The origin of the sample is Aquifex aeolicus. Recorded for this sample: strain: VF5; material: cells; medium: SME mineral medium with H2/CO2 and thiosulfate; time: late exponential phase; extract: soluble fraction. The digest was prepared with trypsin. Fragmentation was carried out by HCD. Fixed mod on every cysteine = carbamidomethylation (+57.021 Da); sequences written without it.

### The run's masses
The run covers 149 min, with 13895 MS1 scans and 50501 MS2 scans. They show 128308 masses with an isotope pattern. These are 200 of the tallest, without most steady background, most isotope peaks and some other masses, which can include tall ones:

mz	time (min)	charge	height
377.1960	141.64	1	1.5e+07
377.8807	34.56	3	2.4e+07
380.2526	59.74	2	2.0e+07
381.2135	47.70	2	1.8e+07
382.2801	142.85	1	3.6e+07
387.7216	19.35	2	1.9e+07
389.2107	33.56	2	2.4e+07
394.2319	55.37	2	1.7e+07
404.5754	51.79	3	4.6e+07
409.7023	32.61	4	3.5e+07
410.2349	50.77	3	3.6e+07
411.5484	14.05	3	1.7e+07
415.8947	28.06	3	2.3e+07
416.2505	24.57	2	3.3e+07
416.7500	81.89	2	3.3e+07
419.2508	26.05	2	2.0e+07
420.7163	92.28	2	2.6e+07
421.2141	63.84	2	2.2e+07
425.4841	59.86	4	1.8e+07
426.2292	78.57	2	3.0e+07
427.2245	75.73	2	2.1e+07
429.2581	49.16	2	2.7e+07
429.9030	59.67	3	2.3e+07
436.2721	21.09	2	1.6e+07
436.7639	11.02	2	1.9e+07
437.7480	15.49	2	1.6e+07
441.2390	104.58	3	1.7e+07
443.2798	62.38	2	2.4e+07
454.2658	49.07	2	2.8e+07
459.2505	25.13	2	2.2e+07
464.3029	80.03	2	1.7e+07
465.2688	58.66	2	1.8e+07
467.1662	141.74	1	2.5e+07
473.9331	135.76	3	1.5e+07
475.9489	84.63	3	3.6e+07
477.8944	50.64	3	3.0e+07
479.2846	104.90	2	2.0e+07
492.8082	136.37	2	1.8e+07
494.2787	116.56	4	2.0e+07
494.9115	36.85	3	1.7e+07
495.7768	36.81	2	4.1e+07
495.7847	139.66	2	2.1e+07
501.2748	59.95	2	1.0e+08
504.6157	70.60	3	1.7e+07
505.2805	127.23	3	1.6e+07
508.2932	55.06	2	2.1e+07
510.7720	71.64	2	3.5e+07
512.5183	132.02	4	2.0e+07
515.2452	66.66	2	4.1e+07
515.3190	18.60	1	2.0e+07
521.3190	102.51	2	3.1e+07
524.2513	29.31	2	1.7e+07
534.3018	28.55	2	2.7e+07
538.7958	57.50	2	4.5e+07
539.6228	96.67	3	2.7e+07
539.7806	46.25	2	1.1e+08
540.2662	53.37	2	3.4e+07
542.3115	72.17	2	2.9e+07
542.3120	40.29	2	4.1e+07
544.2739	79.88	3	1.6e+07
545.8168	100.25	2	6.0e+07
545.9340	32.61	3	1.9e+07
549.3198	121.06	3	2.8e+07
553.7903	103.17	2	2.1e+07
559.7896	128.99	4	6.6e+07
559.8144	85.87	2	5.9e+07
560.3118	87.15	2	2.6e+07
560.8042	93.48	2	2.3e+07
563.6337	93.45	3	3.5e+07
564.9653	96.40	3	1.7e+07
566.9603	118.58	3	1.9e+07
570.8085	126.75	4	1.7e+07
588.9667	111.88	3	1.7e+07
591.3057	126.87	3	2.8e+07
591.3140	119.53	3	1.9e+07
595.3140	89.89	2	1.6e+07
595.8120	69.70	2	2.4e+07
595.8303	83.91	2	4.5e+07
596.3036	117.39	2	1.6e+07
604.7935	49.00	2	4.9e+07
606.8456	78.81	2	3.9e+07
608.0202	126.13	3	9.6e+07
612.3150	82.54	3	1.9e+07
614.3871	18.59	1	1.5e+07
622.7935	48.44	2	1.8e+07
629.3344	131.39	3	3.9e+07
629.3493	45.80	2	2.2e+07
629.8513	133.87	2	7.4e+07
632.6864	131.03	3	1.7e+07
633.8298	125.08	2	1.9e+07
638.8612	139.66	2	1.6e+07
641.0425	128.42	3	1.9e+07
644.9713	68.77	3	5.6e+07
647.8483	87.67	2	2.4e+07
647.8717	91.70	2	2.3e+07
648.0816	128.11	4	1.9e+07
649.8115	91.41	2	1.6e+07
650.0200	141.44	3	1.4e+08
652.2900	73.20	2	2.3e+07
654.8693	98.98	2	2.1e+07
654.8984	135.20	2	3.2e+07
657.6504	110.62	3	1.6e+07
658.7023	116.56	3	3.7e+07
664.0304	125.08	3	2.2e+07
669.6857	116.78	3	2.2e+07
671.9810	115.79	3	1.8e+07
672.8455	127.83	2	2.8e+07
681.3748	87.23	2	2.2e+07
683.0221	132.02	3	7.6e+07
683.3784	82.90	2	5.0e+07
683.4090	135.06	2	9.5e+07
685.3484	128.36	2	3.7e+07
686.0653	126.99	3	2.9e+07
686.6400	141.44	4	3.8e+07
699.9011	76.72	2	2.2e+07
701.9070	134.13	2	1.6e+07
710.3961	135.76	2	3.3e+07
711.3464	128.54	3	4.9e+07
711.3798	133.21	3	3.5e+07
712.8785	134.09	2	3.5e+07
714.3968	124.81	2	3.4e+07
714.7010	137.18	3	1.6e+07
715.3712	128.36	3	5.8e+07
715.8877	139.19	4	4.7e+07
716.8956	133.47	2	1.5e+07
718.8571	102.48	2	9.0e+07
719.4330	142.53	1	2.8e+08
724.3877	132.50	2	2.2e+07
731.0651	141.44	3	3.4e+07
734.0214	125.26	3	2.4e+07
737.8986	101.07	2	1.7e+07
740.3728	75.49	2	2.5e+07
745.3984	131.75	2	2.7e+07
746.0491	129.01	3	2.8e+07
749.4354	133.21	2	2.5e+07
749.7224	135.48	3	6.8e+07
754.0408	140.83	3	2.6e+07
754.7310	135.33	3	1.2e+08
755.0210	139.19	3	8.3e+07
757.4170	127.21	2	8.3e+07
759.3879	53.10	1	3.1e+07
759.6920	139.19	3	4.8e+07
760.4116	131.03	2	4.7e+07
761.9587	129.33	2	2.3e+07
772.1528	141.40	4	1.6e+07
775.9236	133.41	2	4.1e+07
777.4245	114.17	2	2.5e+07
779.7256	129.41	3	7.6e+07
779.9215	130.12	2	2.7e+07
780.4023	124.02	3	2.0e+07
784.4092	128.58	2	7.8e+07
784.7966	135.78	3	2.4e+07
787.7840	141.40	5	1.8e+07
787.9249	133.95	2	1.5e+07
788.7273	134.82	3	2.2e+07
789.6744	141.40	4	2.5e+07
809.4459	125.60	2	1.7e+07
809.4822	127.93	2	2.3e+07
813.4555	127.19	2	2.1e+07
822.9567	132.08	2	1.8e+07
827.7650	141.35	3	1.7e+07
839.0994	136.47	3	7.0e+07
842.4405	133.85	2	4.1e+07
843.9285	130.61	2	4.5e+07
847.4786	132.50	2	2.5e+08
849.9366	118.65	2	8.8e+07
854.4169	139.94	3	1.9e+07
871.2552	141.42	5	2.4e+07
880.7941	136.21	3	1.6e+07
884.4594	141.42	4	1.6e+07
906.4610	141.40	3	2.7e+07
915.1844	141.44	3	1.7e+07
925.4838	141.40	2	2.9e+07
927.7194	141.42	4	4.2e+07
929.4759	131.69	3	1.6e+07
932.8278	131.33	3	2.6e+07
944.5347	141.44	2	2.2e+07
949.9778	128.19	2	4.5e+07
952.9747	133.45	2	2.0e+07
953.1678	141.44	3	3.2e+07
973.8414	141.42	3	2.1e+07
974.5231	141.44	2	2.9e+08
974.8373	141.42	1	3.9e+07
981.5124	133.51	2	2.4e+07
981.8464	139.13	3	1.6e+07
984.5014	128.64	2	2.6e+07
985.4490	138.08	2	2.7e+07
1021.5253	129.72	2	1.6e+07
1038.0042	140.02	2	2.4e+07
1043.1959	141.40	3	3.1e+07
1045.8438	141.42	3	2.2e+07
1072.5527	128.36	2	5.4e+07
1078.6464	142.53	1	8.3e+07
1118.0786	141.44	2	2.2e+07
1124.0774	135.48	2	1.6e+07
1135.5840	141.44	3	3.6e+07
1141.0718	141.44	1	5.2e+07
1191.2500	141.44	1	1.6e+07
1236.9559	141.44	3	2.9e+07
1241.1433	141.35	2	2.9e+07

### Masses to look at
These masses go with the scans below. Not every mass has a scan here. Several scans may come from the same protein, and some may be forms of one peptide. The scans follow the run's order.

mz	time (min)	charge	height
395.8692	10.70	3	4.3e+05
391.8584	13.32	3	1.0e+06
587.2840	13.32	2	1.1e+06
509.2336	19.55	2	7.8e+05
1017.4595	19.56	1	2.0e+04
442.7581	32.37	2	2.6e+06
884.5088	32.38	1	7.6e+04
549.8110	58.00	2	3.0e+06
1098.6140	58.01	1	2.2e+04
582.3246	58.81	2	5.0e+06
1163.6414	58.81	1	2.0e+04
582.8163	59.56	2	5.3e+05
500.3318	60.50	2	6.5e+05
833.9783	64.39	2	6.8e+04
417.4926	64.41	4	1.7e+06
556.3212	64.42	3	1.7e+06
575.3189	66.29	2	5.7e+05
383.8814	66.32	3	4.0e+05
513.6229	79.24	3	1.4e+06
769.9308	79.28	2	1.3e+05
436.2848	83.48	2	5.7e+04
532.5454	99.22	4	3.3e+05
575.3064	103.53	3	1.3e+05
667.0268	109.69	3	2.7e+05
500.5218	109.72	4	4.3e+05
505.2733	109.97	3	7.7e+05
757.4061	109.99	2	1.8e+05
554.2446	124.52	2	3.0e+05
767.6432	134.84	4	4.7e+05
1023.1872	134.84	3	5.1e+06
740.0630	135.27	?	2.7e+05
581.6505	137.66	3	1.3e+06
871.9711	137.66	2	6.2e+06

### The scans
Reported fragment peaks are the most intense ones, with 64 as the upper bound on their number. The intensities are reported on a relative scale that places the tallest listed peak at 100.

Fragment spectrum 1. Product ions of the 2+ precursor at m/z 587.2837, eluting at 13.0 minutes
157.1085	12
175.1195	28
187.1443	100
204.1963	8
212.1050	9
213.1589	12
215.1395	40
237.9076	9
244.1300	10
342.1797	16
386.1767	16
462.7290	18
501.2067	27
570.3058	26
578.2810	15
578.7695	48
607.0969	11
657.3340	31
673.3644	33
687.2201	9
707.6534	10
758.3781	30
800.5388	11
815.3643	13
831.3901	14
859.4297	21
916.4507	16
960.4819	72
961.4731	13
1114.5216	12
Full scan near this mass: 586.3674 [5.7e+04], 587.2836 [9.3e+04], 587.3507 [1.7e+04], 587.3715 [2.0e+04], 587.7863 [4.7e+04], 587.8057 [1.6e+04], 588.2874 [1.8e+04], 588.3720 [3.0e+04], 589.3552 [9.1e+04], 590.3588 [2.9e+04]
Candidate: RNDDNSIPSR - 90%
Protein: Probable branched-chain-amino-acid aminotransferase (ilvE, O67733)
What each peak is:
  157.11 y1-H2O
  175.12 y1
  342.18 y3-NH3
  386.18 b3
  501.21 b4
  578.28 precursor-H2O++
  578.77 precursor-NH3++
  673.36 y6
  815.36 b7

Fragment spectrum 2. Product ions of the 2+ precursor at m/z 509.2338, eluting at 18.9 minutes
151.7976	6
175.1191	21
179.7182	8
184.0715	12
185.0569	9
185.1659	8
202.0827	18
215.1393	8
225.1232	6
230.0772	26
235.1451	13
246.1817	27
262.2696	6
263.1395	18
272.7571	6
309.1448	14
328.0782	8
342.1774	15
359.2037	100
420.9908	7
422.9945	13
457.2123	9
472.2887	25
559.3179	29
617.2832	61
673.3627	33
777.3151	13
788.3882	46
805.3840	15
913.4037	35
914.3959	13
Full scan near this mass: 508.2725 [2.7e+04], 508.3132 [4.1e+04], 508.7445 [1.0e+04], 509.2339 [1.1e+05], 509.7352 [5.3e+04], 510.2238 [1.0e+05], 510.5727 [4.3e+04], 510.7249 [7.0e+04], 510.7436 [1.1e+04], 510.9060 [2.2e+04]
Relative to scan 1, the neutral mass is about 156.10 Da lighter. Recurring here: scan 1's y1 and y6. Moved by the same mass: scan 1's b3 to 230.08 (b2 here).
Candidate: NDDNSIPSR - 99%
Protein: Probable branched-chain-amino-acid aminotransferase (ilvE, O67733)
What each peak is:
  175.12 y1
  202.08 a2
  230.08 b2
  328.08 b3-NH3
  342.18 y3-NH3
  359.20 y3
  472.29 y4
  559.32 y5
  673.36 y6
  788.39 y7

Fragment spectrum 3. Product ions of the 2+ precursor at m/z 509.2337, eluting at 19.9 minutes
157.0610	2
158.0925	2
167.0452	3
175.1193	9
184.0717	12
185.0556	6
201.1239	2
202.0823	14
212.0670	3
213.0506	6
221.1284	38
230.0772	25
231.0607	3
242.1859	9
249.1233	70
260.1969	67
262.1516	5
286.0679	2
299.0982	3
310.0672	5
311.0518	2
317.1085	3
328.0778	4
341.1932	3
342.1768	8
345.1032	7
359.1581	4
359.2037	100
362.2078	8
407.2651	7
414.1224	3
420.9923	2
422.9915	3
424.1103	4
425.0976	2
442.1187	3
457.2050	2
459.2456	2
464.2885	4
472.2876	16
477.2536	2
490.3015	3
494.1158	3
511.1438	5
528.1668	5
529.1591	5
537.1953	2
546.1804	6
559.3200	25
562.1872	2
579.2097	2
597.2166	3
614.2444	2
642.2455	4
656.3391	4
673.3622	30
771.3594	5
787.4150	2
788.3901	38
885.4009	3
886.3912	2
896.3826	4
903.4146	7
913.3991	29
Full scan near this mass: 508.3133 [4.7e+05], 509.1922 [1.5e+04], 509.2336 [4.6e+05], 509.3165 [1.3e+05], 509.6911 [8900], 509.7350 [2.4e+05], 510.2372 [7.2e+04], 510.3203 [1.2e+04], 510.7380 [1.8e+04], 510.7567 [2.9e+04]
The same precursor as scan 2. Shared peaks include that scan's b2, y1, y3, y4, y5, y6 and y7.
Candidate: NDDNSIPSR - 99%
Protein: Probable branched-chain-amino-acid aminotransferase (ilvE, O67733)
What each peak is:
  158.09 y1-NH3
  175.12 y1
  201.12 internal SI
  202.08 a2
  212.07 b2-H2O
  213.05 b2-NH3
  230.08 b2
  231.06 internal DD
  262.15 y2
  317.11 a3
  328.08 b3-NH3
  341.19 y3-H2O
  342.18 y3-NH3
  345.10 b3
  359.20 y3
  442.12 b4-NH3
  472.29 y4
  528.17 b5-H2O
  546.18 b5
  559.32 y5
  656.34 y6-NH3
  673.36 y6
  771.36 y7-NH3
  788.39 y7
  885.40 y8-H2O
  886.39 y8-NH3
  903.41 y8

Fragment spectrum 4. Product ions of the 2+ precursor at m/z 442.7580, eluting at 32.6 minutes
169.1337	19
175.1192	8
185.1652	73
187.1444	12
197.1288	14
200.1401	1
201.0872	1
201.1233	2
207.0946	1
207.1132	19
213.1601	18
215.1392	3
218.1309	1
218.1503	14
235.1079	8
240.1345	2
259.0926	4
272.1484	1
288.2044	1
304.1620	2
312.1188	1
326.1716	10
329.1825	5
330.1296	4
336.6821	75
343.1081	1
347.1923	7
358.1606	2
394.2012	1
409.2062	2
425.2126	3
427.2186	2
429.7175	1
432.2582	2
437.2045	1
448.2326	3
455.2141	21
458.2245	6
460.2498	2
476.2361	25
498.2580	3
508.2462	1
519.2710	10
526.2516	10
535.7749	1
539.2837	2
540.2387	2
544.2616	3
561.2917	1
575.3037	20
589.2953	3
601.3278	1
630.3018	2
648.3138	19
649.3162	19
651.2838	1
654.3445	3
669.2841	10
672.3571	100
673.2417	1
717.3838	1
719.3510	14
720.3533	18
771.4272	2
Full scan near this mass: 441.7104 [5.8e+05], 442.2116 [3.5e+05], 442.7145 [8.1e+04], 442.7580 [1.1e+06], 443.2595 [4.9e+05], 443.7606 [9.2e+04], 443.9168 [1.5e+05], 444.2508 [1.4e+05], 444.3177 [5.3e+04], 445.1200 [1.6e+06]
Candidate: IVPVEEAK - 99%
Protein: Probable branched-chain-amino-acid aminotransferase (ilvE, O67733)
What each peak is:
  169.13 internal VP-CO
  185.17 a2
  197.13 internal VP
  200.14 y2-H2O
  201.09 internal EA
  201.12 y2-NH3
  213.16 b2
  218.15 y2
  259.09 internal EE
  312.12 internal EEA-H2O
  326.17 internal PVE
  329.18 y3-H2O
  330.13 internal EEA
  336.68 y6++
  347.19 y3
  358.16 internal VEE
  455.21 internal PVEE
  458.22 y4-H2O
  476.24 y4
  526.25 internal PVEEA
  575.30 y5
  654.34 y6-H2O
  672.36 y6
  771.43 y7

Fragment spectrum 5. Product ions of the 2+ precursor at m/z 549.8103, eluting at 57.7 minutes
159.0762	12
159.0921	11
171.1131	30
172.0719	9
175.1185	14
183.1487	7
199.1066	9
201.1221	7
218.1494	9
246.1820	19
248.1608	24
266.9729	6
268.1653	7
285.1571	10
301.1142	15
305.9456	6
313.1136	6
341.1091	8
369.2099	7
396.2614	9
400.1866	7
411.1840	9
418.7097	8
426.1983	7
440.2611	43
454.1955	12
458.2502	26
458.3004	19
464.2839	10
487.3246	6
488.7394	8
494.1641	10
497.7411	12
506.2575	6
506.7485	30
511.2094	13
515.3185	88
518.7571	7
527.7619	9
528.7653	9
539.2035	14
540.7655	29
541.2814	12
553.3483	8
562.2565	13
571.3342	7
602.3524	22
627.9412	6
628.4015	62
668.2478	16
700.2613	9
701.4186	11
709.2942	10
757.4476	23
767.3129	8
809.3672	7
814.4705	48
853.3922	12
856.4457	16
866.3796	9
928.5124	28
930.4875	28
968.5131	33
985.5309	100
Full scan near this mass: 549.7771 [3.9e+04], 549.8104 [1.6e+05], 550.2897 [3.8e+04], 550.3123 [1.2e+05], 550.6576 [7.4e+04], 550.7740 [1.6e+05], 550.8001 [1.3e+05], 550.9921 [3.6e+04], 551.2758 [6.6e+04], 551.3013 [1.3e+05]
Candidate: IGNGEIGPITK - 99%
Protein: Probable branched-chain-amino-acid aminotransferase (ilvE, O67733)
What each peak is:
  171.11 b2
  172.07 internal GN
  248.16 y2
  268.17 internal IGP
  285.16 b3
  301.11 internal NGE
  454.20 b5-NH3
  458.30 y4
  515.32 y5
  628.40 y6
  757.45 y7
  814.47 y8
  928.51 y9
  968.51 y10-NH3
  985.53 y10

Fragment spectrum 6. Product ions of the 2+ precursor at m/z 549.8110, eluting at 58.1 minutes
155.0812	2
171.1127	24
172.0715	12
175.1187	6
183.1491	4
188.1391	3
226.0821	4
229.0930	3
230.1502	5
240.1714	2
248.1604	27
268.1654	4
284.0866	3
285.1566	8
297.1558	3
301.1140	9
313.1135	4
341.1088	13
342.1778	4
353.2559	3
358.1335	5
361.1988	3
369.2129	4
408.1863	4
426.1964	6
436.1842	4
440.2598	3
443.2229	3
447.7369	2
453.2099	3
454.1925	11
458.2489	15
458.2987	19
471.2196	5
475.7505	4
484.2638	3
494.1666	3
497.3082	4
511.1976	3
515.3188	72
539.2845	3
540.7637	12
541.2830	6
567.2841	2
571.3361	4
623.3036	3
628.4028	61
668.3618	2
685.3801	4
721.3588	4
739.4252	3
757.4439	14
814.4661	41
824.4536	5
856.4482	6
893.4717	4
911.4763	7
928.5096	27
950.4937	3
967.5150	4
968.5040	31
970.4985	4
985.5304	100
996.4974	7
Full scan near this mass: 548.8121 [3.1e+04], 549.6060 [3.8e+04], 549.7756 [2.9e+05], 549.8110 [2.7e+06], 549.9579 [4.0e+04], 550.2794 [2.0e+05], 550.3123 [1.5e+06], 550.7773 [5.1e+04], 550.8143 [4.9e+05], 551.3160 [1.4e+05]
The same precursor as scan 5 and at about the same time. Recurring here: scan 5's y2, y4, y5, y6, y7, y8, y9 and y10.
Candidate: IGNGEIGPITK - 99%
Protein: Probable branched-chain-amino-acid aminotransferase (ilvE, O67733)
What each peak is:
  155.08 internal GP
  171.11 b2
  172.07 internal GN
  229.09 internal GNG
  230.15 y2-H2O
  248.16 y2
  268.17 internal IGP
  285.16 b3
  301.11 internal NGE
  342.18 b4
  358.13 internal GNGE
  369.21 internal GPIT
  443.22 a5
  453.21 b5-H2O
  454.19 b5-NH3
  458.30 y4
  471.22 b5
  484.26 y10-H2O++
  497.31 y5-H2O
  515.32 y5
  628.40 y6
  757.44 y7
  814.47 y8
  911.48 y9-NH3
  928.51 y9
  967.52 y10-H2O
  968.50 y10-NH3
  985.53 y10
Likely interfering peptide: QNGNNLPWR [z=2] - y1 175.12, y2 361.20, y3 458.25, y4 571.34, y5 685.38, y7 856.45

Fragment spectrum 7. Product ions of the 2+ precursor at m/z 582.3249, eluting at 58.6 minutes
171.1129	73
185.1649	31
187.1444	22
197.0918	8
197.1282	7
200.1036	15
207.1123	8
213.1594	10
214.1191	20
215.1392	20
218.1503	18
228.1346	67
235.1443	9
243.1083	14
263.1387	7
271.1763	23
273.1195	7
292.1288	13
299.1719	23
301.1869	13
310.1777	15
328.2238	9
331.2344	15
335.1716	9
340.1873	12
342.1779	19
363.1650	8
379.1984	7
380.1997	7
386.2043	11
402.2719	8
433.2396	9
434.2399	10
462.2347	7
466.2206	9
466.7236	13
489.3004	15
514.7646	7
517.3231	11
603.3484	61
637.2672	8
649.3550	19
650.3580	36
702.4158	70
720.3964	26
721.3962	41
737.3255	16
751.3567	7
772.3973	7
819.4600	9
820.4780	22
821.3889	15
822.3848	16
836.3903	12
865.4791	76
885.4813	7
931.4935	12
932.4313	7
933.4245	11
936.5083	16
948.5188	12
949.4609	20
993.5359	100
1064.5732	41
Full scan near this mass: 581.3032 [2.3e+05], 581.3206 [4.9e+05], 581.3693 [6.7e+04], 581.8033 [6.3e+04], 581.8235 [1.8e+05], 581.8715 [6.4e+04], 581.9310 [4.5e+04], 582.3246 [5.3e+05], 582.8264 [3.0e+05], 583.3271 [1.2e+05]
Candidate: VAGAYVNSALAK - 99%
Protein: Probable branched-chain-amino-acid aminotransferase (ilvE, O67733)
What each peak is:
  171.11 b2
  200.10 internal AGA
  214.12 internal VN
  218.15 y2
  228.13 b3
  235.14 internal YV-CO
  263.14 internal YV
  271.18 a4
  273.12 internal NSA
  292.13 internal GAY
  299.17 b4
  331.23 y3
  363.17 internal AGAY
  386.20 internal NSAL
  402.27 y4
  433.24 y8++
  434.24 a5
  462.23 b5
  489.30 y5
  603.35 y6
  702.42 y7
  865.48 y8
  936.51 y9
  993.54 y10
  1064.57 y11

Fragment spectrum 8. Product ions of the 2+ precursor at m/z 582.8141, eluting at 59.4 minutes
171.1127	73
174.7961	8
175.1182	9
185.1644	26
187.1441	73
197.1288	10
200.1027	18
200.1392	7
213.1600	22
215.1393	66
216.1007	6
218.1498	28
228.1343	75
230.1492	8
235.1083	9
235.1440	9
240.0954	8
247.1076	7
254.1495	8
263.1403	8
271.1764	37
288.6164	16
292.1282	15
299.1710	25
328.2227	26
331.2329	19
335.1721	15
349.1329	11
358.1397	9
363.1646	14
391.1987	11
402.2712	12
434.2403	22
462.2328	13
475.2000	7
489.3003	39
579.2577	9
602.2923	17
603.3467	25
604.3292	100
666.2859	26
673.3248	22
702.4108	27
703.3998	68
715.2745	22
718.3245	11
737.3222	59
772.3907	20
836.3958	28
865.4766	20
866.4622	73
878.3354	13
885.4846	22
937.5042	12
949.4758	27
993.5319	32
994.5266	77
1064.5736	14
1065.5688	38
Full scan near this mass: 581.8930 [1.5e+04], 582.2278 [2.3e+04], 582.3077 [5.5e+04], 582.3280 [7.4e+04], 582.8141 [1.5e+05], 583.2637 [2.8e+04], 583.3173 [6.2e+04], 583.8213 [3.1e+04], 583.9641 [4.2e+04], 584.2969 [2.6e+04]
Relative to scan 7, the neutral mass is about 0.98 Da heavier. Recurring here: that scan's b2, b3, b4, b5, y2, y3, y4 and y5. Moved by the same mass: that scan's y6 to 604.33, y7 to 703.40, y8 to 866.46, y9 to 937.50, y10 to 994.53.
Candidate: VAGAYVN(deam)SALAK - 99%
Protein: Probable branched-chain-amino-acid aminotransferase (ilvE, O67733)
What each peak is:
  171.11 b2
  200.10 internal AGA
  200.14 a3
  218.15 y2
  228.13 b3
  235.11 internal AY
  235.14 internal YV-CO
  263.14 internal YV
  271.18 a4
  292.13 internal GAY
  299.17 b4
  331.23 y3
  363.16 internal AGAY
  391.20 internal GAYV
  402.27 y4
  434.24 a5
  462.23 b5
  489.30 y5
  604.33 y6
  703.40 y7
  866.46 y8
  937.50 y9
  994.53 y10
  1065.57 y11

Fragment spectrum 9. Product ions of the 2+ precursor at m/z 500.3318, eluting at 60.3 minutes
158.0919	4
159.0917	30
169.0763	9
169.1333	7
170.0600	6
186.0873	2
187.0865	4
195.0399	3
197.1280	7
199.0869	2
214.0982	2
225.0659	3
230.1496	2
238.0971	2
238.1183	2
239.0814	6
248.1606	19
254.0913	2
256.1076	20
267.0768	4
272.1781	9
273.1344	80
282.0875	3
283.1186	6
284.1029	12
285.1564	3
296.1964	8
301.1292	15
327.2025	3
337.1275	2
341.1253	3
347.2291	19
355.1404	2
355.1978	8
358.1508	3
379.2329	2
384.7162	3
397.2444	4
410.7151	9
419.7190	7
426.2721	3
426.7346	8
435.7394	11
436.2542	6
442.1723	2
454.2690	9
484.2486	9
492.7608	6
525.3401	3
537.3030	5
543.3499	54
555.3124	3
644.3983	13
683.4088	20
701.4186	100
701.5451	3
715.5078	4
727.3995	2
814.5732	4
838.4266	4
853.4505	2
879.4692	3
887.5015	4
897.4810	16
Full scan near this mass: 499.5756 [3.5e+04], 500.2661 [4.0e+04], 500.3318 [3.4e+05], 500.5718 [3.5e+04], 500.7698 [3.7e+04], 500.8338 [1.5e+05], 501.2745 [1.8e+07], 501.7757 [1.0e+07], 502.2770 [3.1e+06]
Candidate: NAVITLLKK - 90%
Protein: Probable branched-chain-amino-acid aminotransferase (ilvE, O67733)
What each peak is:
  158.09 a2
  186.09 b2
  285.16 b3
  715.51 y6
  814.57 y7
Likely interfering peptide: NWGTPVVTK [z=2] - y2 248.16, b2 301.13, y3 347.23, b3 358.15, y5 543.35, y6 644.40, y7 701.42, y8 887.50

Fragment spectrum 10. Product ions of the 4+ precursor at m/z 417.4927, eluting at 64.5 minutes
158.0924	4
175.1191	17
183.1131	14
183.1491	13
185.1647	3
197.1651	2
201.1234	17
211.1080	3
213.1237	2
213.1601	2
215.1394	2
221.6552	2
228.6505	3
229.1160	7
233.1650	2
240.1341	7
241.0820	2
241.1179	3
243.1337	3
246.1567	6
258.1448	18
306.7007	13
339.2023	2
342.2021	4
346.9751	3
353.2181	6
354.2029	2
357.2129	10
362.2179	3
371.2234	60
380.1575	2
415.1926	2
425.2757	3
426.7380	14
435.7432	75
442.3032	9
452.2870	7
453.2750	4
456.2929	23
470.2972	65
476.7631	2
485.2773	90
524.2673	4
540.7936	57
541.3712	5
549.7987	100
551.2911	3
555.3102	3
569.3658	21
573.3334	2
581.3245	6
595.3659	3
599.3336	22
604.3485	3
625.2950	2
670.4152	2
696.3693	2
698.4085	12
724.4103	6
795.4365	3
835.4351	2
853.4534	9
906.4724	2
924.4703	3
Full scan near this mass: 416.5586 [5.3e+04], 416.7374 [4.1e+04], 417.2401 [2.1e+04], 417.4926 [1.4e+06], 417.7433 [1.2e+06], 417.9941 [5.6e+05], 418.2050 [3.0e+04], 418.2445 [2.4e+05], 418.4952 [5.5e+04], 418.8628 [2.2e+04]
Candidate: KELVVEVEERPIAR - 99%
Protein: Probable branched-chain-amino-acid aminotransferase (ilvE, O67733)
What each peak is:
  158.09 y1-NH3
  175.12 y1
  185.16 internal LV-CO
  201.12 internal VE-CO
  211.11 internal VE-H2O
  213.16 internal LV
  215.14 internal EL-CO
  228.65 y4++
  229.12 internal VE
  240.13 b2-H2O
  241.12 b2-NH3
  243.13 internal EL
  246.16 y2
  258.14 b2
  306.70 y5++
  342.20 internal ELV
  353.22 b3-H2O
  354.20 b3-NH3
  362.22 y6-H2O++
  415.19 internal EER
  426.74 y7-H2O++
  435.74 y7++
  442.30 a4
  452.29 b4-H2O
  453.28 b4-NH3
  456.29 y4
  470.30 b4
  476.76 y8-NH3++
  485.28 y8++
  540.79 y9-H2O++
  541.37 a5
  549.80 y9++
  569.37 b5
  595.37 y5-NH3
  599.33 y10++
  670.42 a6
  698.41 b6
  724.41 y6-NH3
  853.45 y7-NH3

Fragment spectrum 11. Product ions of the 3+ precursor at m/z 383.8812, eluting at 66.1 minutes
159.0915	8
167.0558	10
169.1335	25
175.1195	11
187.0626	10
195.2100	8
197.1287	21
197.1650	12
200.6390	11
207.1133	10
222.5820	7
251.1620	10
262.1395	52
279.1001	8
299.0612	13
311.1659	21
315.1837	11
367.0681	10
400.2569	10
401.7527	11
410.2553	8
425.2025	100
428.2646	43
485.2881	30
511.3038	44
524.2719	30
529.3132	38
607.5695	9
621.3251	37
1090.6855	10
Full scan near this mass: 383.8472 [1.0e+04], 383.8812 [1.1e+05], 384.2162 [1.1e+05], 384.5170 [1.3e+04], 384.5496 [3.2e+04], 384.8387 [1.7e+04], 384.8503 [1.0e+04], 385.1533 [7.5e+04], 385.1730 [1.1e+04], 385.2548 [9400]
Candidate: KWLTPVYDK - 99%
Protein: Probable branched-chain-amino-acid aminotransferase (ilvE, O67733)
What each peak is:
  159.09 W immonium
  169.13 internal PV-CO
  197.13 internal PV
  262.14 y2
  279.10 internal YD
  311.17 y5++
  315.18 b2
  410.26 b3-H2O
  425.20 y3
  428.26 b3
  511.30 b4-H2O
  524.27 y4
  529.31 b4
  621.33 y5

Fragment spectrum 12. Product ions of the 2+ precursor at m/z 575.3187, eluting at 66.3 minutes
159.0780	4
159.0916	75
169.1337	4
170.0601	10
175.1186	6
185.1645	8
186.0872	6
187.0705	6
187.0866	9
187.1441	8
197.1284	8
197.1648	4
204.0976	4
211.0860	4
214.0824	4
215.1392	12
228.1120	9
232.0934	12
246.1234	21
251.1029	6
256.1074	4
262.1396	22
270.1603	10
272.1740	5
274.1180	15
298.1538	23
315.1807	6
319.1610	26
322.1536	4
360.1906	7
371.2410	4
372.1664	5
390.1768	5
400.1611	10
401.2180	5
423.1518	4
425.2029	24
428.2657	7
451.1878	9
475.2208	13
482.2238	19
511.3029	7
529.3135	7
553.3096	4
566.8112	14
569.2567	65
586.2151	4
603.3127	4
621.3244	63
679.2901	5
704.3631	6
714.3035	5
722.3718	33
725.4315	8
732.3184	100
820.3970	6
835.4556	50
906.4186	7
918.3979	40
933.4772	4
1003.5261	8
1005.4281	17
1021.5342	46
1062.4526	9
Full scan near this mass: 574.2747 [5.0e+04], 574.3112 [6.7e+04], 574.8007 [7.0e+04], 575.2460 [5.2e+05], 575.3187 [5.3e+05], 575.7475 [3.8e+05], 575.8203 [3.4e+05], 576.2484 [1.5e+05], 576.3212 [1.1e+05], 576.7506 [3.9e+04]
Same neutral mass as scan 11, at another charge and at about the same time. Shared peaks include that scan's b2, b3, b4, y2, y3 and y5.
Candidate: KWLTPVYDK - 99%
Protein: Probable branched-chain-amino-acid aminotransferase (ilvE, O67733)
What each peak is:
  159.09 W immonium
  169.13 internal PV-CO
  187.14 internal LT-CO
  197.13 internal PV
  215.14 internal LT
  262.14 y2
  298.15 b2-NH3
  315.18 b2
  360.19 internal PVY
  401.22 internal WLT
  425.20 y3
  428.27 b3
  475.22 internal PVYD
  511.30 b4-H2O
  529.31 b4
  566.81 precursor-NH3++
  603.31 y5-H2O
  621.32 y5
  704.36 y6-H2O
  722.37 y6
  725.43 b6
  835.46 y7
  1003.53 b8
  1021.53 y8

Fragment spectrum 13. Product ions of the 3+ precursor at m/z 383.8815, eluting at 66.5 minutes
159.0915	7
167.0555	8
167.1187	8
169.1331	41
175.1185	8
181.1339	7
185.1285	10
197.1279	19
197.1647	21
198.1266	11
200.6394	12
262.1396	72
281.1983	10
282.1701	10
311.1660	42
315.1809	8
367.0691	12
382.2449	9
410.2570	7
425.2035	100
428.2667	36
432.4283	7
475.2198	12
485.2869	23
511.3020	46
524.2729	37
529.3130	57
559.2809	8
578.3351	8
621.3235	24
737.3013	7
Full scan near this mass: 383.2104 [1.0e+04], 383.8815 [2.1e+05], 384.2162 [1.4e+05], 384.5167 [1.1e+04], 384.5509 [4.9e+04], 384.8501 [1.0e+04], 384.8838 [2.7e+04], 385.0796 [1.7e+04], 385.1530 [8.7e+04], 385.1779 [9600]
The same neutral mass as scan 12, in a different charge state and at about the same time. Recurring here: scan 12's b2, b3, b4, y2, y3 and y5.
Candidate: KWLTPVYDK - 99%
Protein: Probable branched-chain-amino-acid aminotransferase (ilvE, O67733)
What each peak is:
  159.09 W immonium
  169.13 internal PV-CO
  197.13 internal PV
  262.14 y2
  311.17 y5++
  315.18 b2
  410.26 b3-H2O
  425.20 y3
  428.27 b3
  475.22 internal PVYD
  511.30 b4-H2O
  524.27 y4
  529.31 b4
  621.32 y5

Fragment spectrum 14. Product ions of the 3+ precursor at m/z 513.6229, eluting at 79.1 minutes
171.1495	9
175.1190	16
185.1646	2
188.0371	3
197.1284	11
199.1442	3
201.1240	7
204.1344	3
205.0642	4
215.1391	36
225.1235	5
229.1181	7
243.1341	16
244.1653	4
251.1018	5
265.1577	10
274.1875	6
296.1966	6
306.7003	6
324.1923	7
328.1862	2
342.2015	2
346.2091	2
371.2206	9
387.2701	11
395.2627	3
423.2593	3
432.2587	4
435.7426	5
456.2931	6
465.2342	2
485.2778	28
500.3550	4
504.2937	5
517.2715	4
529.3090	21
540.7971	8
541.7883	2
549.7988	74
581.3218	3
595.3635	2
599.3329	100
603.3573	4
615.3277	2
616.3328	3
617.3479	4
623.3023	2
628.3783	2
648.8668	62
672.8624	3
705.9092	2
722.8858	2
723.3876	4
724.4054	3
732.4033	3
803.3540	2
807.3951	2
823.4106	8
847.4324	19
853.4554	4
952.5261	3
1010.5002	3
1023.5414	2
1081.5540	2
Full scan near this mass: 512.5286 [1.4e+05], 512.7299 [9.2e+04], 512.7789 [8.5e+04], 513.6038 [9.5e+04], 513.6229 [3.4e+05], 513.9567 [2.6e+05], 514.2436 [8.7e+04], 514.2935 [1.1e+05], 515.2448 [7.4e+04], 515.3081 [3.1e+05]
Against scan 10, the neutral mass is about 128.09 Da lighter. Shared peaks include that scan's y1, y4, y5++, y7++, y8++, y9++ and y10++. Shifted by that mass: scan 10's b4 to 342.20 (b3 here).
Candidate: ELVVEVEERPIAR - 99%
Protein: Probable branched-chain-amino-acid aminotransferase (ilvE, O67733)
What each peak is:
  171.15 internal VV-CO
  175.12 y1
  199.14 internal VV
  201.12 internal VE-CO
  215.14 a2
  225.12 b2-H2O
  229.12 internal VE
  243.13 b2
  306.70 y5++
  324.19 b3-H2O
  328.19 internal VVE
  342.20 b3
  371.22 y6++
  423.26 b4-H2O
  435.74 y7++
  456.29 y4
  485.28 y8++
  540.80 y9-H2O++
  549.80 y9++
  595.36 y5-NH3
  599.33 y10++
  648.87 y11++
  724.41 y6-NH3
  853.46 y7-NH3
  952.53 y8-NH3
  1081.55 y9-NH3

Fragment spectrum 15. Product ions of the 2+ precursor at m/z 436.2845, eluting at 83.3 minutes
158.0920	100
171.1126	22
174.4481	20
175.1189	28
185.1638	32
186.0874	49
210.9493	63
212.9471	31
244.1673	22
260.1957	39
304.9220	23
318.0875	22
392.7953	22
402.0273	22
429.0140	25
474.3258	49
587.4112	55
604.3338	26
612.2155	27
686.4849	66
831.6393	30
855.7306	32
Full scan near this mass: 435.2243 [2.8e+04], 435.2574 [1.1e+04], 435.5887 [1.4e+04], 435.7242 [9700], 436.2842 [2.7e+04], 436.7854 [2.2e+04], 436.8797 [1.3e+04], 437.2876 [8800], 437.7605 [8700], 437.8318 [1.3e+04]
Against scan 9, this peptide measures about 128.09 Da lighter. Recurring here: scan 9's b2. Shifted by that mass: that scan's y6 to 587.41 (y5 here), y7 to 686.48 (y6 here).
Candidate: NAVITLLK - 99%
Protein: Probable branched-chain-amino-acid aminotransferase (ilvE, O67733)
What each peak is:
  158.09 a2
  171.11 internal AV
  186.09 b2
  260.20 y2
  474.33 y4
  587.41 y5
  686.48 y6

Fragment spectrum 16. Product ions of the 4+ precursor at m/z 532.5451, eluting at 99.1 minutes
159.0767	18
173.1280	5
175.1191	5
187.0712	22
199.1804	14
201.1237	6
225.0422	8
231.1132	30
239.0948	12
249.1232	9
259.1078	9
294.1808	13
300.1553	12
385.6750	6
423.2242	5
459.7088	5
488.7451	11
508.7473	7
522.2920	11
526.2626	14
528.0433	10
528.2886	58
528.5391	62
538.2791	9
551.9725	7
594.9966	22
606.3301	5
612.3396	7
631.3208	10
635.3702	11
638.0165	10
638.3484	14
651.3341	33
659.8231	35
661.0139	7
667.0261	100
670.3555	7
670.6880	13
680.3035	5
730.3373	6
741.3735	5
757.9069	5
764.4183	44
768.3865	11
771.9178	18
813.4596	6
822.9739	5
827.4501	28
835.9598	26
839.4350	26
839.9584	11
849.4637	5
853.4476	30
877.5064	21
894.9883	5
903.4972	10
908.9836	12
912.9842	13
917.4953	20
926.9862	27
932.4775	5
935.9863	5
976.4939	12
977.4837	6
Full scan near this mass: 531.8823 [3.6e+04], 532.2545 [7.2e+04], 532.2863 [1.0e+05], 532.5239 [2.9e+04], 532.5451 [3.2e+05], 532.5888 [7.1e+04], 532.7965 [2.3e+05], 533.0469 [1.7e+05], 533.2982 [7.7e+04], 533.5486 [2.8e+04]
Candidate: KSEIREDVYIRPIAYFK - 70%
Protein: Probable branched-chain-amino-acid aminotransferase (ilvE, O67733), if the peptide is right
What each peak is:
  294.18 y2
  528.04 precursor-H2O++++
  528.29 y4
  595.00 y14+++
  635.37 y10++
  638.02 y15+++
  638.35 y15+++ 13C
  661.01 b16+++
  667.03 y16+++
  827.45 b14-NH3++
  835.96 b14++
  908.98 b15-NH3++
  917.50 b15++

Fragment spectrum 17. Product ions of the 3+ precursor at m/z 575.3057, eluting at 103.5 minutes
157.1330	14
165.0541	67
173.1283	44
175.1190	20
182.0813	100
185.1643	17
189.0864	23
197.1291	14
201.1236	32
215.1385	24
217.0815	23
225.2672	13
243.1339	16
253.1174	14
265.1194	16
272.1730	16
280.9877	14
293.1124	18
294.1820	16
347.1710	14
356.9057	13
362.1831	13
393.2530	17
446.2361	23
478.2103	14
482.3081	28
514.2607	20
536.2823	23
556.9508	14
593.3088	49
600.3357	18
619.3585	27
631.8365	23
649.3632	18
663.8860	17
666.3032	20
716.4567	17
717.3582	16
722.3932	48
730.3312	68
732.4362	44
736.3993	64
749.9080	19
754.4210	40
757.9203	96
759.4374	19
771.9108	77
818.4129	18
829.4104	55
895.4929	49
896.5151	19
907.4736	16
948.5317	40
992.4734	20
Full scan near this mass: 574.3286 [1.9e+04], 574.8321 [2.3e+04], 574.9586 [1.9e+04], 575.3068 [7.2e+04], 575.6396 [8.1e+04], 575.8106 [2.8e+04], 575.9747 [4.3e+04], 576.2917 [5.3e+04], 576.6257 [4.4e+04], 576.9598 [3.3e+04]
Candidate: SEIREDVYIRPIAY - 99%
Protein: Probable branched-chain-amino-acid aminotransferase (ilvE, O67733)
What each peak is:
  182.08 y1
  189.09 a2
  217.08 b2
  253.12 y2
  514.26 internal IRED
  619.36 y5
  730.33 b6
  732.44 y6
  736.40 b12++
  754.42 y12++
  771.91 b13++
  829.41 b7
  895.49 y7
  992.47 b8

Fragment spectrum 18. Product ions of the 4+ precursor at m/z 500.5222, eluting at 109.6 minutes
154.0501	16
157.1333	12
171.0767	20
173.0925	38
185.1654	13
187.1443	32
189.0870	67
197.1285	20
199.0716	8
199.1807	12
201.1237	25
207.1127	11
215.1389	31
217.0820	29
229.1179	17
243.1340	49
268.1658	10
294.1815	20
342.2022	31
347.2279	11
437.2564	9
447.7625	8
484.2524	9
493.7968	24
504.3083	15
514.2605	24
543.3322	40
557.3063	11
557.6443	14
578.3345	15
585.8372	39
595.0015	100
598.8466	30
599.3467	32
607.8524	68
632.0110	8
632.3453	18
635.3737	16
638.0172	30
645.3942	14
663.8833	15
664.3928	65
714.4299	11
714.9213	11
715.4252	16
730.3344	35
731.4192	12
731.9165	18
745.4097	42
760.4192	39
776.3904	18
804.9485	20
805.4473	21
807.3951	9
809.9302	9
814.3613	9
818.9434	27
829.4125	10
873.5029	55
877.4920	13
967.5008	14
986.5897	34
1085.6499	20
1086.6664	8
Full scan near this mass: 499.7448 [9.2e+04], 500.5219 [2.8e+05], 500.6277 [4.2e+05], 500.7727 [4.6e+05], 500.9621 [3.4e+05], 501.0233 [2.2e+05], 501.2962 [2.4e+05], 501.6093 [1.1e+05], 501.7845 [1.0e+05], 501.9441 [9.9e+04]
Relative to scan 17, this peptide measures about 275.16 Da heavier. Shared peaks include scan 17's b2, b6 and b7.
Candidate: SEIREDVYIRPIAYFK - 99%
Protein: Probable branched-chain-amino-acid aminotransferase (ilvE, O67733)
What each peak is:
  189.09 a2
  199.07 b2-H2O
  217.08 b2
  294.18 y2
  447.76 y7++
  504.31 y8++
  514.26 internal IRED
  557.31 y13+++
  557.64 y13+++ 13C
  585.84 y9++
  595.00 y14+++
  635.37 y10++
  638.02 y15+++
  730.33 b6
  829.41 b7
  877.49 y7-NH3
Likely interfering peptide: ATIEVIIDKELQK [z=3] - b2 173.09, y5 645.39, y6 760.42, y7 873.50, y8 986.59, y9 1085.65

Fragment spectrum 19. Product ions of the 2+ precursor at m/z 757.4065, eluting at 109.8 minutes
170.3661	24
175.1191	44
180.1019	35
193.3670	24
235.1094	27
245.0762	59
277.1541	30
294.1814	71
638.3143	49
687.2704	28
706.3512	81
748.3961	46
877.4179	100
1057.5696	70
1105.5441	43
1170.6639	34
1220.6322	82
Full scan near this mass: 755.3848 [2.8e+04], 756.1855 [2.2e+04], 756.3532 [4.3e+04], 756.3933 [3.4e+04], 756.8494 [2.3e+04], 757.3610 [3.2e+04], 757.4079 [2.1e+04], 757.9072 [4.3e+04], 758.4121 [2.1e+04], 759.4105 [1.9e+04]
Candidate: EDVYIRPIAYFK - 90%
Protein: Probable branched-chain-amino-acid aminotransferase (ilvE, O67733)
What each peak is:
  235.11 internal AY
  245.08 b2
  277.15 y2-NH3
  294.18 y2
  748.40 precursor-H2O++
  1057.57 b9
  1170.66 y9
  1220.63 b10

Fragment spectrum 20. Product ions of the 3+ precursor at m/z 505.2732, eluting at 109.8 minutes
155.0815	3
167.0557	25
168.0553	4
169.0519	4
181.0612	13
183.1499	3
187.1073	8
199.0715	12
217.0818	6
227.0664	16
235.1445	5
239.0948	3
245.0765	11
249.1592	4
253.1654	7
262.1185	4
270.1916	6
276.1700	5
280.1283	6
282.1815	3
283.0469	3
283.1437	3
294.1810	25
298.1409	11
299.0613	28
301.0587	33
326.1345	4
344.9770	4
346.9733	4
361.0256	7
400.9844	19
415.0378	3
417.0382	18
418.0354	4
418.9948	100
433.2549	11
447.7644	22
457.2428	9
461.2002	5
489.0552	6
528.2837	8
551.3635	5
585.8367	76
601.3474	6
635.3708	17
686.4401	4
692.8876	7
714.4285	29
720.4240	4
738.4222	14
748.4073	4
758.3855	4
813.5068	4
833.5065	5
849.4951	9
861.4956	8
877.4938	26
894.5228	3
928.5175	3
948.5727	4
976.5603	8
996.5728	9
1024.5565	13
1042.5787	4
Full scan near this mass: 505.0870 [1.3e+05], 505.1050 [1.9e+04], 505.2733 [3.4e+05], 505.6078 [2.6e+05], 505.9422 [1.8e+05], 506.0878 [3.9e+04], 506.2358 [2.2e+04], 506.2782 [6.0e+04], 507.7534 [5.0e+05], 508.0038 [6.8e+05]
Against scan 18, this peptide measures about 485.26 Da lighter. Recurring here: scan 18's y2, y7++, y9++ and y10++. Shifted by that mass: scan 18's b6 to 245.08 (b2 here).
Candidate: EDVYIRPIAYFK - 99%
Protein: Probable branched-chain-amino-acid aminotransferase (ilvE, O67733)
What each peak is:
  217.08 a2
  227.07 b2-H2O
  245.08 b2
  276.17 y2-H2O
  282.18 internal PIA
  294.18 y2
  326.13 b3-H2O
  433.25 internal YIR
  447.76 y7++
  457.24 y3
  528.28 y4
  585.84 y9++
  635.37 y10++
  692.89 y11++
  738.42 y6
  758.39 b6-H2O
  877.49 y7-NH3
  894.52 y7

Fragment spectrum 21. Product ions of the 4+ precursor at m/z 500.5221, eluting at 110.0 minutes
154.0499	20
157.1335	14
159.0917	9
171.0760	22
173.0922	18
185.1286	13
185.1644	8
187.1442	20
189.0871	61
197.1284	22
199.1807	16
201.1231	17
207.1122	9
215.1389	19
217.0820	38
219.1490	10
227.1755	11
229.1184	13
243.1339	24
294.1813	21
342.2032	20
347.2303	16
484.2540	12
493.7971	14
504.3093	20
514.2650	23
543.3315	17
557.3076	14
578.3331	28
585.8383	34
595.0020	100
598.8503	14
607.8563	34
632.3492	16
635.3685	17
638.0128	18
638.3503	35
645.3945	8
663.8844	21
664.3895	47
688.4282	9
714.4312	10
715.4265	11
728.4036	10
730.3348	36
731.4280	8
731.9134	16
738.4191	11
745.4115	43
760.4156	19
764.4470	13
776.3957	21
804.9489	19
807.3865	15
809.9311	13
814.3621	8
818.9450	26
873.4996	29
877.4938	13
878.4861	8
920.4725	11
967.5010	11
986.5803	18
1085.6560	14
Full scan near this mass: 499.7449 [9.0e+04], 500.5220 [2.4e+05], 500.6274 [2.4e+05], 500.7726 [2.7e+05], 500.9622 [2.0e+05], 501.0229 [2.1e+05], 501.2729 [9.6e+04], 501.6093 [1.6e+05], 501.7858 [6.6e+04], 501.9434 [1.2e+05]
The same precursor as scan 18 and at about the same time. The peaks in common include scan 18's b6, y2, y8++, y9++, y10++, y13+++, y14+++ and y15+++.
Candidate: SEIREDVYIRPIAYFK - 99%
Protein: Probable branched-chain-amino-acid aminotransferase (ilvE, O67733)
What each peak is:
  189.09 a2
  217.08 b2
  294.18 y2
  504.31 y8++
  514.27 internal IRED
  557.31 y13+++
  585.84 y9++
  595.00 y14+++
  635.37 y10++
  638.01 y15+++
  638.35 y15+++ 13C
  730.33 b6
  738.42 y6
  877.49 y7-NH3
Likely interfering peptide: ATIEVIIDKELQK [z=3] - b2 173.09, y5 645.39, y6 760.42, y7 873.50, y9 1085.66

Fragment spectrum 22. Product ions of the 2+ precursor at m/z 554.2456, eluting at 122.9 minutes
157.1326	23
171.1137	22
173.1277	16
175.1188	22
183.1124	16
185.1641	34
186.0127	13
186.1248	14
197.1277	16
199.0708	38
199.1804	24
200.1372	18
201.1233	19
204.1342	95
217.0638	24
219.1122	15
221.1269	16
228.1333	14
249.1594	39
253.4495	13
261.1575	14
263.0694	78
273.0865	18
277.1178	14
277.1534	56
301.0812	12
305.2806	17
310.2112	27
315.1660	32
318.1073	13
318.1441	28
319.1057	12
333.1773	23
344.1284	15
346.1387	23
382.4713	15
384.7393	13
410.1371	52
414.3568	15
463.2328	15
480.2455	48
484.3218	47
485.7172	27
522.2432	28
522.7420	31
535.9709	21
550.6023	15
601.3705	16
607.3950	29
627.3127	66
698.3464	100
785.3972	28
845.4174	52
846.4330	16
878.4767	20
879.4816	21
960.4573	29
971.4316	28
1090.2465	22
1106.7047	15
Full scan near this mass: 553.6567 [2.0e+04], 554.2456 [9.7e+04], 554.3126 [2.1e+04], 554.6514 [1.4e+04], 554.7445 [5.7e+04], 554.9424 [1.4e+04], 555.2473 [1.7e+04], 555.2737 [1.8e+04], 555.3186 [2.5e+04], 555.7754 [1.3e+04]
Candidate: M(ox)DFAFFEGK - 99%
Protein: Probable branched-chain-amino-acid aminotransferase (ilvE, O67733)
What each peak is:
  186.12 y2-H2O
  199.07 b2-CH4SO
  204.13 y2
  263.07 b2
  315.17 y3-H2O
  333.18 y3
  346.14 b3-CH4SO
  410.14 b3
  480.25 y4
  522.24 precursor-CH4SO++
  522.74 precursor-CH4SO++ 13C
  627.31 y5
  698.35 y6
  845.42 y7

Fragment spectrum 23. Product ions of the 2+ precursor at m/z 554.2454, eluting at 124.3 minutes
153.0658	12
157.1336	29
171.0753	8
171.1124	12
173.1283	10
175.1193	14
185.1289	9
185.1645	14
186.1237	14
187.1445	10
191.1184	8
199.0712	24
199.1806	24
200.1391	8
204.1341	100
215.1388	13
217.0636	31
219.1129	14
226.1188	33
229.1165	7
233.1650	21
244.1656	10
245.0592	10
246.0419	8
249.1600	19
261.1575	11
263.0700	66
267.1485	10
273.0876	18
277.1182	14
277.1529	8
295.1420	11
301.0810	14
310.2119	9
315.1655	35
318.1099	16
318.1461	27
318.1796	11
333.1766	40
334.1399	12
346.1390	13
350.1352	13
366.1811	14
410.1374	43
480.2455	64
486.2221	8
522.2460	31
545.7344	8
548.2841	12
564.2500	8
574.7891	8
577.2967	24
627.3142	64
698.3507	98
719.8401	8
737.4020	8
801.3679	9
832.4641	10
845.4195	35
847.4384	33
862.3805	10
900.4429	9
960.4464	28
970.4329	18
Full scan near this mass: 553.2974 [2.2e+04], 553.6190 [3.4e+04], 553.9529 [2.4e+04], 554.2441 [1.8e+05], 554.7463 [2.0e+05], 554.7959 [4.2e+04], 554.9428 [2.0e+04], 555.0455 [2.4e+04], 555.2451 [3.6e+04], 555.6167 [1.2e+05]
The same precursor as scan 22. Recurring here: that scan's b2, b3, y2, y3, y4, y5, y6 and y7.
Candidate: M(ox)DFAFFEGK - 99%
Protein: Probable branched-chain-amino-acid aminotransferase (ilvE, O67733)
What each peak is:
  186.12 y2-H2O
  191.12 internal FA-CO
  199.07 b2-CH4SO
  204.13 y2
  219.11 internal FA
  245.06 b2-H2O
  263.07 b2
  267.15 internal FF-CO
  277.12 internal FE
  295.14 internal FF
  315.17 y3-H2O
  333.18 y3
  334.14 internal DFA
  346.14 b3-CH4SO
  366.18 internal FAF
  410.14 b3
  480.25 y4
  522.25 precursor-CH4SO++
  545.73 precursor-NH3++
  627.31 y5
  698.35 y6
  845.42 y7
  960.45 y8

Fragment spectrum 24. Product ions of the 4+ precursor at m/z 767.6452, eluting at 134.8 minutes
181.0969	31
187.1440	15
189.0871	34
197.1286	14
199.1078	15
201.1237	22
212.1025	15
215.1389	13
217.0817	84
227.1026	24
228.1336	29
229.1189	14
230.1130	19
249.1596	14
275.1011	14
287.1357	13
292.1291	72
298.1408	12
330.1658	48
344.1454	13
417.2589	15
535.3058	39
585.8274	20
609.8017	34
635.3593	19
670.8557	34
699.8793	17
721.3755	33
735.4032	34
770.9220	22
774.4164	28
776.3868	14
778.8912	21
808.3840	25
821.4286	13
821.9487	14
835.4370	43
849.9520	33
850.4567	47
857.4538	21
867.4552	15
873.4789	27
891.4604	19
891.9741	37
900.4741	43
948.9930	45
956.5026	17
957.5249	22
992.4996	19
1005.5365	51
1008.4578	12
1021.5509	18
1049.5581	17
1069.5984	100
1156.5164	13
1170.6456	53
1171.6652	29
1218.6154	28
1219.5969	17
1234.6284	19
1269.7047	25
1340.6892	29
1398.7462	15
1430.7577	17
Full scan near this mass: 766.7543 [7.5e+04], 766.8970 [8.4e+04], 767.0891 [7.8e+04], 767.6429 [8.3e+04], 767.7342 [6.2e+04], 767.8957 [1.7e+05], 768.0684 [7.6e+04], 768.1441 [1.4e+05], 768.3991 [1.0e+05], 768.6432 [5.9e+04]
Candidate: SELYTADEVFLTGTAAEVTPVVEIDNRK - 99%
Protein: Probable branched-chain-amino-acid aminotransferase (ilvE, O67733)
What each peak is:
  181.10 internal TP-H2O
  187.14 internal LT-CO
  189.09 a2
  197.13 internal PV
  199.11 internal TP
  201.12 internal VT
  212.10 internal GTA-H2O
  215.14 internal LT
  217.08 b2
  229.12 internal EV
  230.11 internal GTA
  330.17 b3
  344.15 internal DEV
  417.26 y3
  535.31 y9++
  585.83 y10++
  635.36 y11++
  699.88 y12++
  735.40 y13++
  770.92 y14++
  774.42 y6
  821.43 y15++
  849.95 y16++
  850.46 y16++ 13C
  873.48 y7
  891.46 y17-H2O++
  891.97 y17-NH3++
  900.47 y17++
  1008.46 b9
  1021.55 y19-H2O++
  1069.60 y9
  1170.65 y10
  1269.70 y11
  1398.75 y12

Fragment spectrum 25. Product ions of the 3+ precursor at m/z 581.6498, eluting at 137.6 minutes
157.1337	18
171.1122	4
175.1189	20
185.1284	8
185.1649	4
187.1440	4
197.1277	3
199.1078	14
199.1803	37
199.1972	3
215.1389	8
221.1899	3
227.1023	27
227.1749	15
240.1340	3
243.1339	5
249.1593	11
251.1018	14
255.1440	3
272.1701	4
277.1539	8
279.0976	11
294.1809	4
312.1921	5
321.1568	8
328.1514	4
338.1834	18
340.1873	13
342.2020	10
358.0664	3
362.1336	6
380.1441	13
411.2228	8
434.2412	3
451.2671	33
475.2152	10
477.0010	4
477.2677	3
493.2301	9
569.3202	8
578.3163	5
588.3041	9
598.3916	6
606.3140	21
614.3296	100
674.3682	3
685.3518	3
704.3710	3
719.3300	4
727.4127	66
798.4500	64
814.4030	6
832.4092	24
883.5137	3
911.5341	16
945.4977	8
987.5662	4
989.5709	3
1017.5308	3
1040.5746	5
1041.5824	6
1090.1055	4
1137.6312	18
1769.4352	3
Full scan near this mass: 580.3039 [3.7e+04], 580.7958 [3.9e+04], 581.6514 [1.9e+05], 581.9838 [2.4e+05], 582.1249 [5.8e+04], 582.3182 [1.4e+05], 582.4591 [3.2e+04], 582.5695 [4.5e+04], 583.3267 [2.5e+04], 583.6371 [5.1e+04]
Candidate: LIDYTPEIAIYLYR - 99%
Protein: Probable branched-chain-amino-acid aminotransferase (ilvE, O67733)
What each peak is:
  157.13 internal IA-CO
  171.11 internal TP-CO
  175.12 y1
  185.13 internal IA
  199.11 internal TP
  199.18 a2
  215.14 internal EI-CO
  227.10 internal PE
  227.17 b2
  243.13 internal EI
  249.16 internal IY-CO
  251.10 internal DY-CO
  277.15 internal IY
  279.10 internal DY
  321.16 y2-NH3
  328.15 internal TPE
  338.18 y2
  340.19 internal PEI
  342.20 b3
  362.13 internal DYT-H2O
  380.14 internal DYT
  411.22 internal PEIA
  434.24 y3-NH3
  451.27 y3
  493.23 internal IDYT
  569.32 y9++
  578.32 a5
  588.30 b5-H2O
  606.31 b5
  614.33 y4
  685.35 b6-H2O
  727.41 y5
  798.45 y6
  814.40 b7-H2O
  832.41 b7
  911.53 y7
  945.50 b8
  1040.57 y8
  1041.58 y8 13C
  1137.63 y9

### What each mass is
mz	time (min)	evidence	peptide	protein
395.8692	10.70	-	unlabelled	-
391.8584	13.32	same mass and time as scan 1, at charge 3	RNDDNSIPSR	ilvE
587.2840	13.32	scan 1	RNDDNSIPSR	ilvE
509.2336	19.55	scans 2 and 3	NDDNSIPSR	ilvE
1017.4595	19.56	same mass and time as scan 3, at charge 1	NDDNSIPSR	ilvE
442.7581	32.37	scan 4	IVPVEEAK	ilvE
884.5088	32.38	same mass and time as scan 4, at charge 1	IVPVEEAK	ilvE
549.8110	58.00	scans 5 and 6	IGNGEIGPITK	ilvE
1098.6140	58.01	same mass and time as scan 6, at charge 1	IGNGEIGPITK	ilvE
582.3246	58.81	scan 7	VAGAYVNSALAK	ilvE
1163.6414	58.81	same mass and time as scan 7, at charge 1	VAGAYVNSALAK	ilvE
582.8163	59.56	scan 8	VAGAYVN(deam)SALAK	ilvE
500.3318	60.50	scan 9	NAVITLLKK	ilvE
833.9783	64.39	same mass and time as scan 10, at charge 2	KELVVEVEERPIAR	ilvE
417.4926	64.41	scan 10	KELVVEVEERPIAR	ilvE
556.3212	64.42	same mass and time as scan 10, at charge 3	KELVVEVEERPIAR	ilvE
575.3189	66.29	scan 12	KWLTPVYDK	ilvE
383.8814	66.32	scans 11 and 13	KWLTPVYDK	ilvE
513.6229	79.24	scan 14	ELVVEVEERPIAR	ilvE
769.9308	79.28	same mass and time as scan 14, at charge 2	ELVVEVEERPIAR	ilvE
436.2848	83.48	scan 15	NAVITLLK	ilvE
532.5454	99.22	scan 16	KSEIREDVYIRPIAYFK (uncertain)	ilvE, if the peptide is right
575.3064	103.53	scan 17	SEIREDVYIRPIAY	ilvE
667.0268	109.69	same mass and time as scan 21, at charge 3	SEIREDVYIRPIAYFK	ilvE
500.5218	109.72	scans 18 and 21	SEIREDVYIRPIAYFK	ilvE
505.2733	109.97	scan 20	EDVYIRPIAYFK	ilvE
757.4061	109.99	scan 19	EDVYIRPIAYFK	ilvE
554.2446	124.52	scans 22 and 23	M(ox)DFAFFEGK	ilvE
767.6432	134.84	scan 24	SELYTADEVFLTGTAAEVTPVVEIDNRK	ilvE
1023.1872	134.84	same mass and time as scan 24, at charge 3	SELYTADEVFLTGTAAEVTPVVEIDNRK	ilvE
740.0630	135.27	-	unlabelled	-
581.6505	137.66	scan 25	LIDYTPEIAIYLYR	ilvE
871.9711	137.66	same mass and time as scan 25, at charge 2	LIDYTPEIAIYLYR	ilvE

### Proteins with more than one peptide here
- Scans 1, 2, 3, 4, 5, 6, 7, 8, 9, 10, 11, 12, 13, 14, 15, 17, 18, 19, 20, 21, 22, 23, 24 and 25: 16 peptides of Probable branched-chain-amino-acid aminotransferase (ilvE, O67733). These scans cover residues 7-23, 93-108, 116-129, 149-158, 161-172, 224-284 and 303-311 of its 311 residues. Scan 16 may belong here too.